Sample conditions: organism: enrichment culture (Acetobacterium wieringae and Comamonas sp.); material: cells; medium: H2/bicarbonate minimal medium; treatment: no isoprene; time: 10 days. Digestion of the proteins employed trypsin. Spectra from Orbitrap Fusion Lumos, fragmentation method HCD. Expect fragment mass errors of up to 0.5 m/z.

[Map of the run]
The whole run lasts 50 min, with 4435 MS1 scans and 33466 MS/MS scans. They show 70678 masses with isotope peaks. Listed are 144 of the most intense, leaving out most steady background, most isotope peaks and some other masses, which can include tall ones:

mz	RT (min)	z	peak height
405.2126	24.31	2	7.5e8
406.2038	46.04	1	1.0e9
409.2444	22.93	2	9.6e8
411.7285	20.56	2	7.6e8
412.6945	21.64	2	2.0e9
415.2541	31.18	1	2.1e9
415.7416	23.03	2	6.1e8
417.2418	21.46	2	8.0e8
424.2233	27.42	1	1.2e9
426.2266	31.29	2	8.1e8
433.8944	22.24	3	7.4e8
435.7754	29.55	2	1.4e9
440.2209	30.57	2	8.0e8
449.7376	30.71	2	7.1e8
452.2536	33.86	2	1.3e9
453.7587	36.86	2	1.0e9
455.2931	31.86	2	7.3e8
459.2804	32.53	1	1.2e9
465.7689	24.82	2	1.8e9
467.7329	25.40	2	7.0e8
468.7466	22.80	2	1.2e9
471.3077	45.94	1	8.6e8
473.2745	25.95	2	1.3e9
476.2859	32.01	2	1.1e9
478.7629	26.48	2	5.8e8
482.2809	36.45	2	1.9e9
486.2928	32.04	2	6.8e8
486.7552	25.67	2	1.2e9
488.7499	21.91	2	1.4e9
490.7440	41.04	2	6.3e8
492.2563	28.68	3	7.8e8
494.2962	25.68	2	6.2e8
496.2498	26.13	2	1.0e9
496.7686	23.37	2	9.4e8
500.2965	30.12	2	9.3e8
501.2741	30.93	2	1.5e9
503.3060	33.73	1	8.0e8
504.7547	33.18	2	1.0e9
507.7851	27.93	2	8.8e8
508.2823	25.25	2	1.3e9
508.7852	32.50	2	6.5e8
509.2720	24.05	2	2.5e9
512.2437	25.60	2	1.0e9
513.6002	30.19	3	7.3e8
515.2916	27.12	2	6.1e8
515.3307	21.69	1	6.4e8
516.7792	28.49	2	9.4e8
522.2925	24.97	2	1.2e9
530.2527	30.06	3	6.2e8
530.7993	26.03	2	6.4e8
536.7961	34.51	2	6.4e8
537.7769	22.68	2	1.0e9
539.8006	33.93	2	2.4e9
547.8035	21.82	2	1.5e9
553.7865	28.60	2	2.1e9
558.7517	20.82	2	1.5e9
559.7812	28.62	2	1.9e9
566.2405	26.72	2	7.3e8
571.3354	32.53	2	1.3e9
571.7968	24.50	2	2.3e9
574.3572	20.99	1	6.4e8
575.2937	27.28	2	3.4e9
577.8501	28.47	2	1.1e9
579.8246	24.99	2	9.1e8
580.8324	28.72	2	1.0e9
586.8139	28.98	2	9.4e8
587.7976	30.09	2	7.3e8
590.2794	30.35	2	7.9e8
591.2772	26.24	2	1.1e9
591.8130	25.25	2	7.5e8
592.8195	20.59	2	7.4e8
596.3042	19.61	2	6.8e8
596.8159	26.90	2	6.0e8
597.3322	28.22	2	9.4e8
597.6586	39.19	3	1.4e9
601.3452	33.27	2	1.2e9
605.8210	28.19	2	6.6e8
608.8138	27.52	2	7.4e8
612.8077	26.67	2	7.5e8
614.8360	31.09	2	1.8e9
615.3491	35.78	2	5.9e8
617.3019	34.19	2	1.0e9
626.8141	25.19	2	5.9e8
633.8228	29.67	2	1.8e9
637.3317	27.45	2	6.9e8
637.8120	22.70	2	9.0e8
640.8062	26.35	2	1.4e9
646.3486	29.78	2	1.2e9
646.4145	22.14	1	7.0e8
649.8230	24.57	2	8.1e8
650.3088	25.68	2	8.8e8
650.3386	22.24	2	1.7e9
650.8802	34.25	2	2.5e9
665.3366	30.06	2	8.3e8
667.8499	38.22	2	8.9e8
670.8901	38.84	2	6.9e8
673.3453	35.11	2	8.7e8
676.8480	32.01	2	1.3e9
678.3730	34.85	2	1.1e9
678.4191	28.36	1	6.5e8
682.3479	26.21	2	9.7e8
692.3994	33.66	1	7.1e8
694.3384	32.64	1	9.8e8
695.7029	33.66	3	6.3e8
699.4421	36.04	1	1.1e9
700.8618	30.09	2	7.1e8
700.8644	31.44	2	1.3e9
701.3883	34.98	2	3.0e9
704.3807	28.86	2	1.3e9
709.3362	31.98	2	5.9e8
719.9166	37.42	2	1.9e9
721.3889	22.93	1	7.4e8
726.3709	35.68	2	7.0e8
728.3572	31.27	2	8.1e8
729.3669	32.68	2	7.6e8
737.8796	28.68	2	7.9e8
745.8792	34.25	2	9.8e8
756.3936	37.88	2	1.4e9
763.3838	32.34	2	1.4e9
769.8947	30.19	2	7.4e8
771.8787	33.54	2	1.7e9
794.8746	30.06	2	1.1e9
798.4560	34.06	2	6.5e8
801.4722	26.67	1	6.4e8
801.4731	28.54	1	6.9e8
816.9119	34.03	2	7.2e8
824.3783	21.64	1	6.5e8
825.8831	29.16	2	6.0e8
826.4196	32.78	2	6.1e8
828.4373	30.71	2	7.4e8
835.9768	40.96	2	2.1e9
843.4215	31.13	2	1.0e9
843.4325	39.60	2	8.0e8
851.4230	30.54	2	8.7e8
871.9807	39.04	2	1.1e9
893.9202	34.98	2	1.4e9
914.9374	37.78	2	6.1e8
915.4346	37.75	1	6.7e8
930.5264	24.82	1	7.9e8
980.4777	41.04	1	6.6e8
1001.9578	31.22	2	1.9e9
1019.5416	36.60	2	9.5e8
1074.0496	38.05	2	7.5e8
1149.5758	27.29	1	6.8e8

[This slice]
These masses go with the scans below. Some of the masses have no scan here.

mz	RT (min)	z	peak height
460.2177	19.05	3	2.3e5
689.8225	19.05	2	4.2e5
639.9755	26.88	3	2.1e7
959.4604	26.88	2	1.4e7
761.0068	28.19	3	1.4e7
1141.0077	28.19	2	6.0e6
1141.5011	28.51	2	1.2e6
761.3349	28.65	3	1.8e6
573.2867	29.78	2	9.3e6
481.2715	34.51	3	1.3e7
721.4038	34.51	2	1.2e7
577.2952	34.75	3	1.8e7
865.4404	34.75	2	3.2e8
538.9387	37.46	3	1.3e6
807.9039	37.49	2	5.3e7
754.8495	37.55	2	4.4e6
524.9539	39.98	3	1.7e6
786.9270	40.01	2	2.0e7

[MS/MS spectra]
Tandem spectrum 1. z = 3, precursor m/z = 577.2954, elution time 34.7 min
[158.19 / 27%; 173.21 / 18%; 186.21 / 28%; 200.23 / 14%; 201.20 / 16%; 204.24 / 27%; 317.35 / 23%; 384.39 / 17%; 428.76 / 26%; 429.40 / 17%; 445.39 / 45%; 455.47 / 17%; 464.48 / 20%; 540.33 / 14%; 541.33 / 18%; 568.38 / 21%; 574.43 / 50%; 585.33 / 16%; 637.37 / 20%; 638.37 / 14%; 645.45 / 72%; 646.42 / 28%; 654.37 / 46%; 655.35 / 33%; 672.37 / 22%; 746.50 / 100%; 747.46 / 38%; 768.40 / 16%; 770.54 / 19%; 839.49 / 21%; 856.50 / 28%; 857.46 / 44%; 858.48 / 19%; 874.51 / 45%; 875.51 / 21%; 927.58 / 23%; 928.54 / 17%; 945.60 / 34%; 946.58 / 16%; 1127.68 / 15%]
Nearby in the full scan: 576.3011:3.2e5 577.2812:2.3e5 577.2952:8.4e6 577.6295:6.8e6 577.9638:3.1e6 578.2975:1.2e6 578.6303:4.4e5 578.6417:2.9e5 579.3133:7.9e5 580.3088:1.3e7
Ranked matches:
1. NANDGISLAQTAEGALGK - confident
Annotation: 158.19 is a2, 186.21 is b2, 204.24 is y2, 317.35 is y3, 428.76 is b9++, 445.39 is y5, 464.48 is y10-H2O++, 568.38 is b6-NH3, 574.43 is y6, 585.33 is b6, 645.45 is y7, 646.42 is y7 isotope, 654.37 is b7-H2O, 672.37 is b7, 746.50 is y8, 747.46 is y8 isotope, 768.40 is b8-NH3, 839.49 is b9-NH3, 856.50 is b9, 874.51 is y9, 875.51 is y9 isotope, 927.58 is y10-H2O, 928.54 is y10-H2O isotope, 945.60 is y10, 946.58 is y10 isotope, 1127.68 is y12-H2O

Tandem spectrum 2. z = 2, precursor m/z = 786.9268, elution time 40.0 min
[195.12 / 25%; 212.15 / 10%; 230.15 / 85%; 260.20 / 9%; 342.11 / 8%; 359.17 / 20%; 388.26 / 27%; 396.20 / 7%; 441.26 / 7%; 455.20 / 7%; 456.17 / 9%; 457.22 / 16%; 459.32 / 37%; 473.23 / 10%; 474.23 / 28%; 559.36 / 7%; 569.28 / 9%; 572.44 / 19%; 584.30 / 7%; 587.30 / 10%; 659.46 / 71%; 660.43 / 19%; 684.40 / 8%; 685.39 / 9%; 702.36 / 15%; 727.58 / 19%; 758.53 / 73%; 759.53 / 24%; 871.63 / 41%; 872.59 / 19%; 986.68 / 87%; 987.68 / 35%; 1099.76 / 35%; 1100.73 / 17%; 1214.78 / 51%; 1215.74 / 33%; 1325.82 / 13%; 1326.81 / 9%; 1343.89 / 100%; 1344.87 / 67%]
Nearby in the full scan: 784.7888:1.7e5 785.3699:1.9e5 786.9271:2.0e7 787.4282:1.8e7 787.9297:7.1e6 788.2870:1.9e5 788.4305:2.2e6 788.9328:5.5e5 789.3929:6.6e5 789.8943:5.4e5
Ranked matches:
1. TQEDLDIVSLAGALK - confident
Annotation: 212.15 is b2-H2O, 230.15 is b2, 260.20 is y2, 342.11 is b3-NH3, 359.17 is b3, 388.26 is y4, 441.26 is y5-H2O, 456.17 is b4-H2O, 457.22 is b4-NH3, 459.32 is y5, 474.23 is b4, 559.36 is a5, 569.28 is b5-H2O, 572.44 is y6, 587.30 is b5, 659.46 is y7, 660.43 is y7 isotope, 684.40 is b6-H2O, 685.39 is b6-NH3, 702.36 is b6, 727.58 is y14-H2O++, 758.53 is y8, 759.53 is y8 isotope, 871.63 is y9, 872.59 is y9 isotope, 986.68 is y10, 987.68 is y10 isotope, 1099.76 is y11, 1100.73 is y11 isotope, 1214.78 is y12, 1215.74 is y12 isotope, 1325.82 is y13-H2O, 1343.89 is y13, 1344.87 is y13 isotope

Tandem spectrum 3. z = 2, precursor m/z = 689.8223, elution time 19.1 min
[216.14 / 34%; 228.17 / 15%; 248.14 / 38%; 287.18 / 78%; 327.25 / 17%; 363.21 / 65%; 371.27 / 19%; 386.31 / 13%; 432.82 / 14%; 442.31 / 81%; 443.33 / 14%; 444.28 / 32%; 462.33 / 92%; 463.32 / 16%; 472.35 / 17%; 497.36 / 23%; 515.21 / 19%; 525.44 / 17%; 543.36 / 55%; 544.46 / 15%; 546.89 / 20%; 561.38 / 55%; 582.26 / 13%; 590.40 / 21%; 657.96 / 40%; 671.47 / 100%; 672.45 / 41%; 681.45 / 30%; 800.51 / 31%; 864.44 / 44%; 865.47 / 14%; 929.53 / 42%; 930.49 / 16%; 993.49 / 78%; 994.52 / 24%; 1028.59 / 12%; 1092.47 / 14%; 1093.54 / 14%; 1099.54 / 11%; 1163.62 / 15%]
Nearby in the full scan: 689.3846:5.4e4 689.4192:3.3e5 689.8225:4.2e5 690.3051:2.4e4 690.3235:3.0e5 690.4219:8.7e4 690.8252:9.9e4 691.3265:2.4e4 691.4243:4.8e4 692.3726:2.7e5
Ranked matches:
1. TNAVEGNNEM(+15.99)KR - confident
Annotation: 216.14 is b2, 287.18 is b3, 386.31 is b4, 432.82 is y7++, 497.36 is b5-H2O or y8++, 515.21 is b5, 546.89 is y9++, 582.26 is y10++, 800.51 is b8, 864.44 is y7, 865.47 is y7 isotope, 929.53 is b9, 930.49 is b9 isotope, 993.49 is y8, 994.52 is y8 isotope, 1092.47 is y9, 1163.62 is y10

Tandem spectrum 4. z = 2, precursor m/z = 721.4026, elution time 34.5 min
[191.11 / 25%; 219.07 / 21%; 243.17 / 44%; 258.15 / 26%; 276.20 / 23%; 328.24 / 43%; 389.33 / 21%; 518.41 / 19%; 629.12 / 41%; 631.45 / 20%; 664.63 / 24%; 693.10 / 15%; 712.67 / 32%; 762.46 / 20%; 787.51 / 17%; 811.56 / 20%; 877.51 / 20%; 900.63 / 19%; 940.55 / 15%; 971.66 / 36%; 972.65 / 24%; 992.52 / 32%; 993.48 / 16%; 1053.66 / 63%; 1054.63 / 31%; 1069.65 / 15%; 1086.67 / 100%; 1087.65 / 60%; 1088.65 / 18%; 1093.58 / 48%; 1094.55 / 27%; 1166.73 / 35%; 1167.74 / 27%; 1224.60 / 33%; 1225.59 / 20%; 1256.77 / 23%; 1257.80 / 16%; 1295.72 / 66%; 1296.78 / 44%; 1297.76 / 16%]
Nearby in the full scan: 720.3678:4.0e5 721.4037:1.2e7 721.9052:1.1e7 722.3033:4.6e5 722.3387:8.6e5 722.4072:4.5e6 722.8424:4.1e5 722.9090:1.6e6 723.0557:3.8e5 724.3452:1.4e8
Ranked matches:
1. GGAGIDALRLELEK - confident
Annotation: 243.17 is b4, 258.15 is y2-H2O, 276.20 is y2, 328.24 is a5, 389.33 is y3, 518.41 is y4, 629.12 is y11++, 631.45 is y5, 664.63 is y12++, 693.10 is y13++, 712.67 is prec-H2O++, 787.51 is y6, 811.56 is b9, 900.63 is y7, 971.66 is y8, 972.65 is y8 isotope, 1053.66 is b11, 1054.63 is b11 isotope, 1069.65 is y9-NH3, 1086.67 is y9, 1087.65 is y9 isotope, 1166.73 is b12, 1167.74 is b12 isotope, 1256.77 is y11, 1257.80 is y11 isotope, 1295.72 is b13, 1296.78 is b13 isotope

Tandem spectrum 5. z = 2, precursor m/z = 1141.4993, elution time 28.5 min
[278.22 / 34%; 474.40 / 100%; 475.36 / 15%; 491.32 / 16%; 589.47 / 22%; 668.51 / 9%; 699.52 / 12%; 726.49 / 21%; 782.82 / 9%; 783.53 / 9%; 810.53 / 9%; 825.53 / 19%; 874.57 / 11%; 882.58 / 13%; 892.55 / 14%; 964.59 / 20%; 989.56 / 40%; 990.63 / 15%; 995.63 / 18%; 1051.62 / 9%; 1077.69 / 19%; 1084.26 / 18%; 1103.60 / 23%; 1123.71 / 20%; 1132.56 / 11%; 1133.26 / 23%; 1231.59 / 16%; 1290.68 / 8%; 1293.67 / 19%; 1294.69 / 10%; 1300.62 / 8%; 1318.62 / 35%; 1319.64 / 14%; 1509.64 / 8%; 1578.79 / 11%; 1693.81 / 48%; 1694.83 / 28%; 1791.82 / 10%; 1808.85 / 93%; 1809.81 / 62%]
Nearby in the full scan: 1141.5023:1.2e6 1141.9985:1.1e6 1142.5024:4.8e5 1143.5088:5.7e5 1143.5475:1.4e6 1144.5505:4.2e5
Ranked matches:
1. DAISESDRN(+0.98)NQSPYDDPVMK - fairly confident
2. DAISESDRNN(+0.98)QSPYDDPVMK - doubtful
Too few site-determining ions to place the modification firmly.
Annotation (first sequence): 278.22 is y2, 474.40 is y4, 475.36 is y4 isotope, 589.47 is y5, 782.82 is y13++, 874.57 is b8, 964.59 is y8, 989.56 is b9, 990.63 is b9 isotope, 1051.62 is y9, 1084.26 is y19++, 1103.60 is b10, 1132.56 is prec-H2O++, 1231.59 is b11, 1290.68 is a12, 1293.67 is y11, 1294.69 is y11 isotope, 1300.62 is b12-H2O, 1318.62 is b12, 1319.64 is b12 isotope, 1578.79 is b14, 1693.81 is b15, 1694.83 is b15 isotope, 1791.82 is b16-NH3, 1808.85 is b16, 1809.81 is b16 isotope

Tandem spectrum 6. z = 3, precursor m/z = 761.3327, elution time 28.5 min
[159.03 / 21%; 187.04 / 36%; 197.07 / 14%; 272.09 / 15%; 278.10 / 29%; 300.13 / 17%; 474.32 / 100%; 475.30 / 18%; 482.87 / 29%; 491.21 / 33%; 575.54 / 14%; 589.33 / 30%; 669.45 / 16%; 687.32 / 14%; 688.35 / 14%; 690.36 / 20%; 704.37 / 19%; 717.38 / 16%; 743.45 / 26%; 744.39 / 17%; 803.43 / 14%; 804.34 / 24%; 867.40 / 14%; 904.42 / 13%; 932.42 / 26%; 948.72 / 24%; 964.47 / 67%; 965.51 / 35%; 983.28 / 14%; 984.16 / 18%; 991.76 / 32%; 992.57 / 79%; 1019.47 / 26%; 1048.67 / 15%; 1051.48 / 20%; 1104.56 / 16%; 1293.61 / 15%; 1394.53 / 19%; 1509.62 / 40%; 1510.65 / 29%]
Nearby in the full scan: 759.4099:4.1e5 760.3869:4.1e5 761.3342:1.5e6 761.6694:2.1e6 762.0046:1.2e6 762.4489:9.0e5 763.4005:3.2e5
Ranked matches:
1. DAISESDRN(+0.98)NQSPYDDPVMK - tentative
2. DAISESDRNN(+0.98)QSPYDDPVMK - tentative
3. DAISESDRNNQ(+0.98)SPYDDPVMK - doubtful
Too few site-determining ions to place the modification firmly.
Annotation (first sequence): 159.03 is a2, 187.04 is b2, 272.09 is a3, 278.10 is y2, 300.13 is b3, 474.32 is y4, 475.30 is y4 isotope, 482.87 is y8++, 589.33 is y5, 687.32 is y6-NH3, 690.36 is a7, 704.37 is y6, 867.40 is y7, 948.72 is y16++, 964.47 is y8, 965.51 is y8 isotope, 991.76 is y17++, 1048.67 is y18++, 1051.48 is y9, 1293.61 is y11

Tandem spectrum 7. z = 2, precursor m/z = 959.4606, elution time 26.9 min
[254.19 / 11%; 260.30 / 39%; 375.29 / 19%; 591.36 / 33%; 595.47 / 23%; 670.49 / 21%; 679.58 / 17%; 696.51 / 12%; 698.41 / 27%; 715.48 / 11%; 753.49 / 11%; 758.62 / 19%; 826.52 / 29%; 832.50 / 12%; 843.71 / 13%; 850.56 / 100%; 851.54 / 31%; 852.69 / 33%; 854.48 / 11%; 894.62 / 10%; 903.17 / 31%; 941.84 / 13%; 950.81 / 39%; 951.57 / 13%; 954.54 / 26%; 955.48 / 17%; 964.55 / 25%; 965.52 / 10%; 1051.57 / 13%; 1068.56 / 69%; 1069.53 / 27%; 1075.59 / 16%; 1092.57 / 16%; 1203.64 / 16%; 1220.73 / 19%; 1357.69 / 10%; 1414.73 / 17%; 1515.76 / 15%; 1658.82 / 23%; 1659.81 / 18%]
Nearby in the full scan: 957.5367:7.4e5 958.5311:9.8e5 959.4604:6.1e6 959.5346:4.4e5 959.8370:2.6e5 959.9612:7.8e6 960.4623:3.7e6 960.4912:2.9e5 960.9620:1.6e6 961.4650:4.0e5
Ranked matches:
1. ITGMTGHQQNPGTGYDLK - confident
Annotation: 254.19 is b3-H2O, 260.30 is y2, 375.29 is y3, 595.47 is y5, 670.49 is a7 or y12-H2O++, 679.58 is y12++, 696.51 is y6, 698.41 is b7, 753.49 is y7, 758.62 is y14++, 826.52 is b8, 832.50 is y8-H2O, 843.71 is y16-H2O++, 850.56 is y8, 851.54 is y8 isotope, 852.69 is y16++, 903.17 is y17++, 950.81 is prec-H2O++, 954.54 is b9, 955.48 is b9 isotope, 964.55 is y9, 965.52 is y9 isotope, 1051.57 is b10-NH3, 1068.56 is b10, 1069.53 is b10 isotope, 1075.59 is y10-NH3, 1092.57 is y10, 1203.64 is y11-NH3, 1220.73 is y11, 1357.69 is y12, 1414.73 is y13, 1515.76 is y14, 1658.82 is b16, 1659.81 is b16 isotope

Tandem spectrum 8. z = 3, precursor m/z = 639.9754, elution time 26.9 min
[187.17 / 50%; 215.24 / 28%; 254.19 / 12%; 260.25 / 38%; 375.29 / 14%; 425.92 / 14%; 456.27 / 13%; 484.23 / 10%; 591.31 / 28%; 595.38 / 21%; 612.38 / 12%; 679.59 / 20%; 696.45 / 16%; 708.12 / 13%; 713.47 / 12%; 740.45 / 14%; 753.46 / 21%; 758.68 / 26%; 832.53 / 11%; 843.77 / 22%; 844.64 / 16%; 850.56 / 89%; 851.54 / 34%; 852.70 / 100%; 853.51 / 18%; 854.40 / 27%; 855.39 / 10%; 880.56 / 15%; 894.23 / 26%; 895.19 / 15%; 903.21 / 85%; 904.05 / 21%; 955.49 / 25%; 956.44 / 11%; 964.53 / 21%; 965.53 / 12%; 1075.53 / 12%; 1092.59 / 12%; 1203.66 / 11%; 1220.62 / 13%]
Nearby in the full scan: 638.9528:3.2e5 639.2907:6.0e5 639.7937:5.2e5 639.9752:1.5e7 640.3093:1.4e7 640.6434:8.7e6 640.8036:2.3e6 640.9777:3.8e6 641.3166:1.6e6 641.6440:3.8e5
The same neutral mass as scan 7, in a different charge state and at about the same time. Shared peaks include that scan's y8, y9, y10, y11, y12++, y14++, y16++ and y17++.
Ranked matches:
1. ITGMTGHQQNPGTGYDLK - confident
Annotation: 187.17 is a2, 215.24 is b2, 254.19 is b3-H2O, 260.25 is y2, 375.29 is y3, 425.92 is y8++, 595.38 is y5, 679.59 is y12++, 696.45 is y6, 708.12 is y13++, 753.46 is y7, 758.68 is y14++, 832.53 is y8-H2O, 850.56 is y8, 851.54 is y8 isotope, 852.70 is y16++, 903.21 is y17++, 964.53 is y9, 965.53 is y9 isotope, 1075.53 is y10-NH3, 1092.59 is y10, 1203.66 is y11-NH3, 1220.62 is y11

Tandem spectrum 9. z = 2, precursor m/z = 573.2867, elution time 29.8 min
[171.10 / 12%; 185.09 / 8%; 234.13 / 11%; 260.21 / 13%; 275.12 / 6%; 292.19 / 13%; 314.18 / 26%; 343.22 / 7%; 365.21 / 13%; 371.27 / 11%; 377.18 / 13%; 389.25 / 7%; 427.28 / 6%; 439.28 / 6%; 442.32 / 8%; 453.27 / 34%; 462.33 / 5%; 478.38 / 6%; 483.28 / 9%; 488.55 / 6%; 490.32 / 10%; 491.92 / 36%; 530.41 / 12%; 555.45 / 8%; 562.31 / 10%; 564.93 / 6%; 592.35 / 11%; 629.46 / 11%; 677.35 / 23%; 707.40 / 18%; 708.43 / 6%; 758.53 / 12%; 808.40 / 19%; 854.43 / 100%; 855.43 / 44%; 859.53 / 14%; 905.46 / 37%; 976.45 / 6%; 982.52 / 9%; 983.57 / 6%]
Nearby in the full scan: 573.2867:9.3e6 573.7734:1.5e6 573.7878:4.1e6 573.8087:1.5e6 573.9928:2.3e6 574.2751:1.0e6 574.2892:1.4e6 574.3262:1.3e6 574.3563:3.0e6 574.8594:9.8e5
Ranked matches:
1. YKFDNLMSK - confident
Annotation: 234.13 is y2, 275.12 is b2-NH3, 292.19 is b2, 365.21 is y3, 439.28 is b3, 478.38 is y4, 491.92 is y8++, 592.35 is y5, 707.40 is y6, 708.43 is y6 isotope, 854.43 is y7, 855.43 is y7 isotope, 982.52 is y8, 983.57 is y8 isotope

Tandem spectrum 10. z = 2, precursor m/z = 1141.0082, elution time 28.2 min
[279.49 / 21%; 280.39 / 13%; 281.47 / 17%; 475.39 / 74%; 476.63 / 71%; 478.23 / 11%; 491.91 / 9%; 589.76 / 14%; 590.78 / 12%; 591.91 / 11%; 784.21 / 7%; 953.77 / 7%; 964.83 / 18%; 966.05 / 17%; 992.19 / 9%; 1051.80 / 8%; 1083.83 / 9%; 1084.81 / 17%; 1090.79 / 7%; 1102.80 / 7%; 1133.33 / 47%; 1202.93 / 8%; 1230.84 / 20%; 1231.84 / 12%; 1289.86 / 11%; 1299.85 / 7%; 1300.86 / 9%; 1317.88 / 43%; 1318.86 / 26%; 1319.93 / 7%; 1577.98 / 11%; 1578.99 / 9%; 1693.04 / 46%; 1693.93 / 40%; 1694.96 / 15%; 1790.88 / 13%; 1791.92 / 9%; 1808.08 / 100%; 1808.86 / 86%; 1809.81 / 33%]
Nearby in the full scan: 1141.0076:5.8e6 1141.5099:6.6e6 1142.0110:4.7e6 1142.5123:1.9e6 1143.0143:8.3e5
Against scan 5, the neutral mass is about 0.98 Da lighter. The peaks in common include scan 5's y5, y8, y9 and y19++.
Ranked matches:
1. DAISESDRNNQSPYDDPVMK - fairly confident
Annotation: 589.76 is y5, 964.83 is y8, 1051.80 is y9, 1083.83 is y19++, 1084.81 is b10-H2O, 1102.80 is b10, 1202.93 is a11, 1230.84 is b11, 1231.84 is b11 isotope, 1289.86 is a12, 1299.85 is b12-H2O, 1300.86 is b12-NH3, 1317.88 is b12, 1318.86 is b12 isotope, 1577.98 is b14, 1578.99 is b14 isotope, 1693.04 is b15, 1693.93 is b15 isotope, 1808.08 is b16

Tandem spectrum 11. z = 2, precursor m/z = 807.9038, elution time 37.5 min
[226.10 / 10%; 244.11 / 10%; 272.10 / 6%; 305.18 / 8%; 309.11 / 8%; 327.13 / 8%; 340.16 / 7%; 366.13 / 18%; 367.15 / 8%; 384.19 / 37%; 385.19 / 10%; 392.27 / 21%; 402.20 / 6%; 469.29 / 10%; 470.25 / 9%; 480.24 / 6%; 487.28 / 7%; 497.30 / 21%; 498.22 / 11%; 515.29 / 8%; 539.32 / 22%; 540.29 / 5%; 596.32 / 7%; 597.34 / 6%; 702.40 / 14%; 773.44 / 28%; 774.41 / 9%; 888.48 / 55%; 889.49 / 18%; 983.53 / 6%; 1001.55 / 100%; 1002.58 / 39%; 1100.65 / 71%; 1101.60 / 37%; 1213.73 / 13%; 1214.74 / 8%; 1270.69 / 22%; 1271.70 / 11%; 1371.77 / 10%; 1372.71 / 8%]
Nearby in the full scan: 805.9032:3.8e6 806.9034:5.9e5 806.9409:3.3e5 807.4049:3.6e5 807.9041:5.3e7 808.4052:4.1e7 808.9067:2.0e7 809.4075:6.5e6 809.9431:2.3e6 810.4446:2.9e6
Ranked matches:
1. ENTGLVIDAYFSGTK - confident
Annotation: 226.10 is b2-H2O, 244.11 is b2, 305.18 is y3, 327.13 is b3-H2O, 384.19 is b4-H2O, 392.27 is y4, 402.20 is b4, 487.28 is a5, 497.30 is b5-H2O, 515.29 is b5, 539.32 is y5, 540.29 is y5 isotope, 596.32 is b6-H2O, 702.40 is y6, 773.44 is y7, 774.41 is y7 isotope, 888.48 is y8, 889.49 is y8 isotope, 983.53 is y9-H2O, 1001.55 is y9, 1002.58 is y9 isotope, 1100.65 is y10, 1101.60 is y10 isotope, 1213.73 is y11, 1214.74 is y11 isotope, 1270.69 is y12, 1271.70 is y12 isotope, 1371.77 is y13, 1372.71 is y13 isotope

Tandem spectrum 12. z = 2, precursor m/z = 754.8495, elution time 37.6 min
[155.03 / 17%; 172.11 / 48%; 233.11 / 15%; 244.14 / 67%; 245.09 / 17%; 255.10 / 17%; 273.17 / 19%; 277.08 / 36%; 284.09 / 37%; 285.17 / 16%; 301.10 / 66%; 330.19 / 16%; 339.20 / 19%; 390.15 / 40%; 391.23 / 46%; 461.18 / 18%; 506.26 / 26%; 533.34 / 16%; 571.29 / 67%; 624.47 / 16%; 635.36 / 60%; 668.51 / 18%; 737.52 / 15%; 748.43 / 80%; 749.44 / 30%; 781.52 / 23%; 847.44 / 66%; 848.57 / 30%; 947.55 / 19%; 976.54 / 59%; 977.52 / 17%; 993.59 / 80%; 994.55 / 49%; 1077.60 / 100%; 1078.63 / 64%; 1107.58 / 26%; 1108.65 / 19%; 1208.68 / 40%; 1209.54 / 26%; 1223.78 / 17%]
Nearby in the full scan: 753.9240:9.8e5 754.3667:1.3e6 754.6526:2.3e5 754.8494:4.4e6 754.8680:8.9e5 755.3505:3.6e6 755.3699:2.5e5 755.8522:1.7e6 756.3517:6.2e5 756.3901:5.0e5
Ranked matches:
1. GNEMTEVIEDFPK - confident
Annotation: 155.03 is b2-NH3, 172.11 is b2, 244.14 is y2, 273.17 is a3, 284.09 is b3-NH3, 301.10 is b3, 391.23 is y3, 506.26 is y4, 533.34 is b5, 635.36 is y5, 748.43 is y6, 749.44 is y6 isotope, 847.44 is y7, 848.57 is y7 isotope, 976.54 is y8, 977.52 is y8 isotope, 1077.60 is y9, 1078.63 is y9 isotope, 1208.68 is y10, 1209.54 is y10 isotope

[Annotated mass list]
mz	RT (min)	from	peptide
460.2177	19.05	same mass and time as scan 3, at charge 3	TNAVEGNNEM(+15.99)KR
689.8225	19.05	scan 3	TNAVEGNNEM(+15.99)KR
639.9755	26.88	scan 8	ITGMTGHQQNPGTGYDLK
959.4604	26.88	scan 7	ITGMTGHQQNPGTGYDLK
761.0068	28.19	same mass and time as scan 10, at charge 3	DAISESDRNNQSPYDDPVMK
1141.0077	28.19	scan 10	DAISESDRNNQSPYDDPVMK
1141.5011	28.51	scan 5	DAISESDRN(+0.98)NQSPYDDPVMK (site uncertain)
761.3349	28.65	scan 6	DAISESDRN(+0.98)NQSPYDDPVMK (site uncertain)
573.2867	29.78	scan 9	YKFDNLMSK
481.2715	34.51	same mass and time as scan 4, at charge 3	GGAGIDALRLELEK
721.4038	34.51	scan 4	GGAGIDALRLELEK
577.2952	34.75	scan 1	NANDGISLAQTAEGALGK
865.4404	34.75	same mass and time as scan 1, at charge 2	NANDGISLAQTAEGALGK
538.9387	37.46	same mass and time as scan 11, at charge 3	ENTGLVIDAYFSGTK
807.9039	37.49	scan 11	ENTGLVIDAYFSGTK
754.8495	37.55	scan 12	GNEMTEVIEDFPK
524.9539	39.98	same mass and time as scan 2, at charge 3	TQEDLDIVSLAGALK
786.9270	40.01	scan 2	TQEDLDIVSLAGALK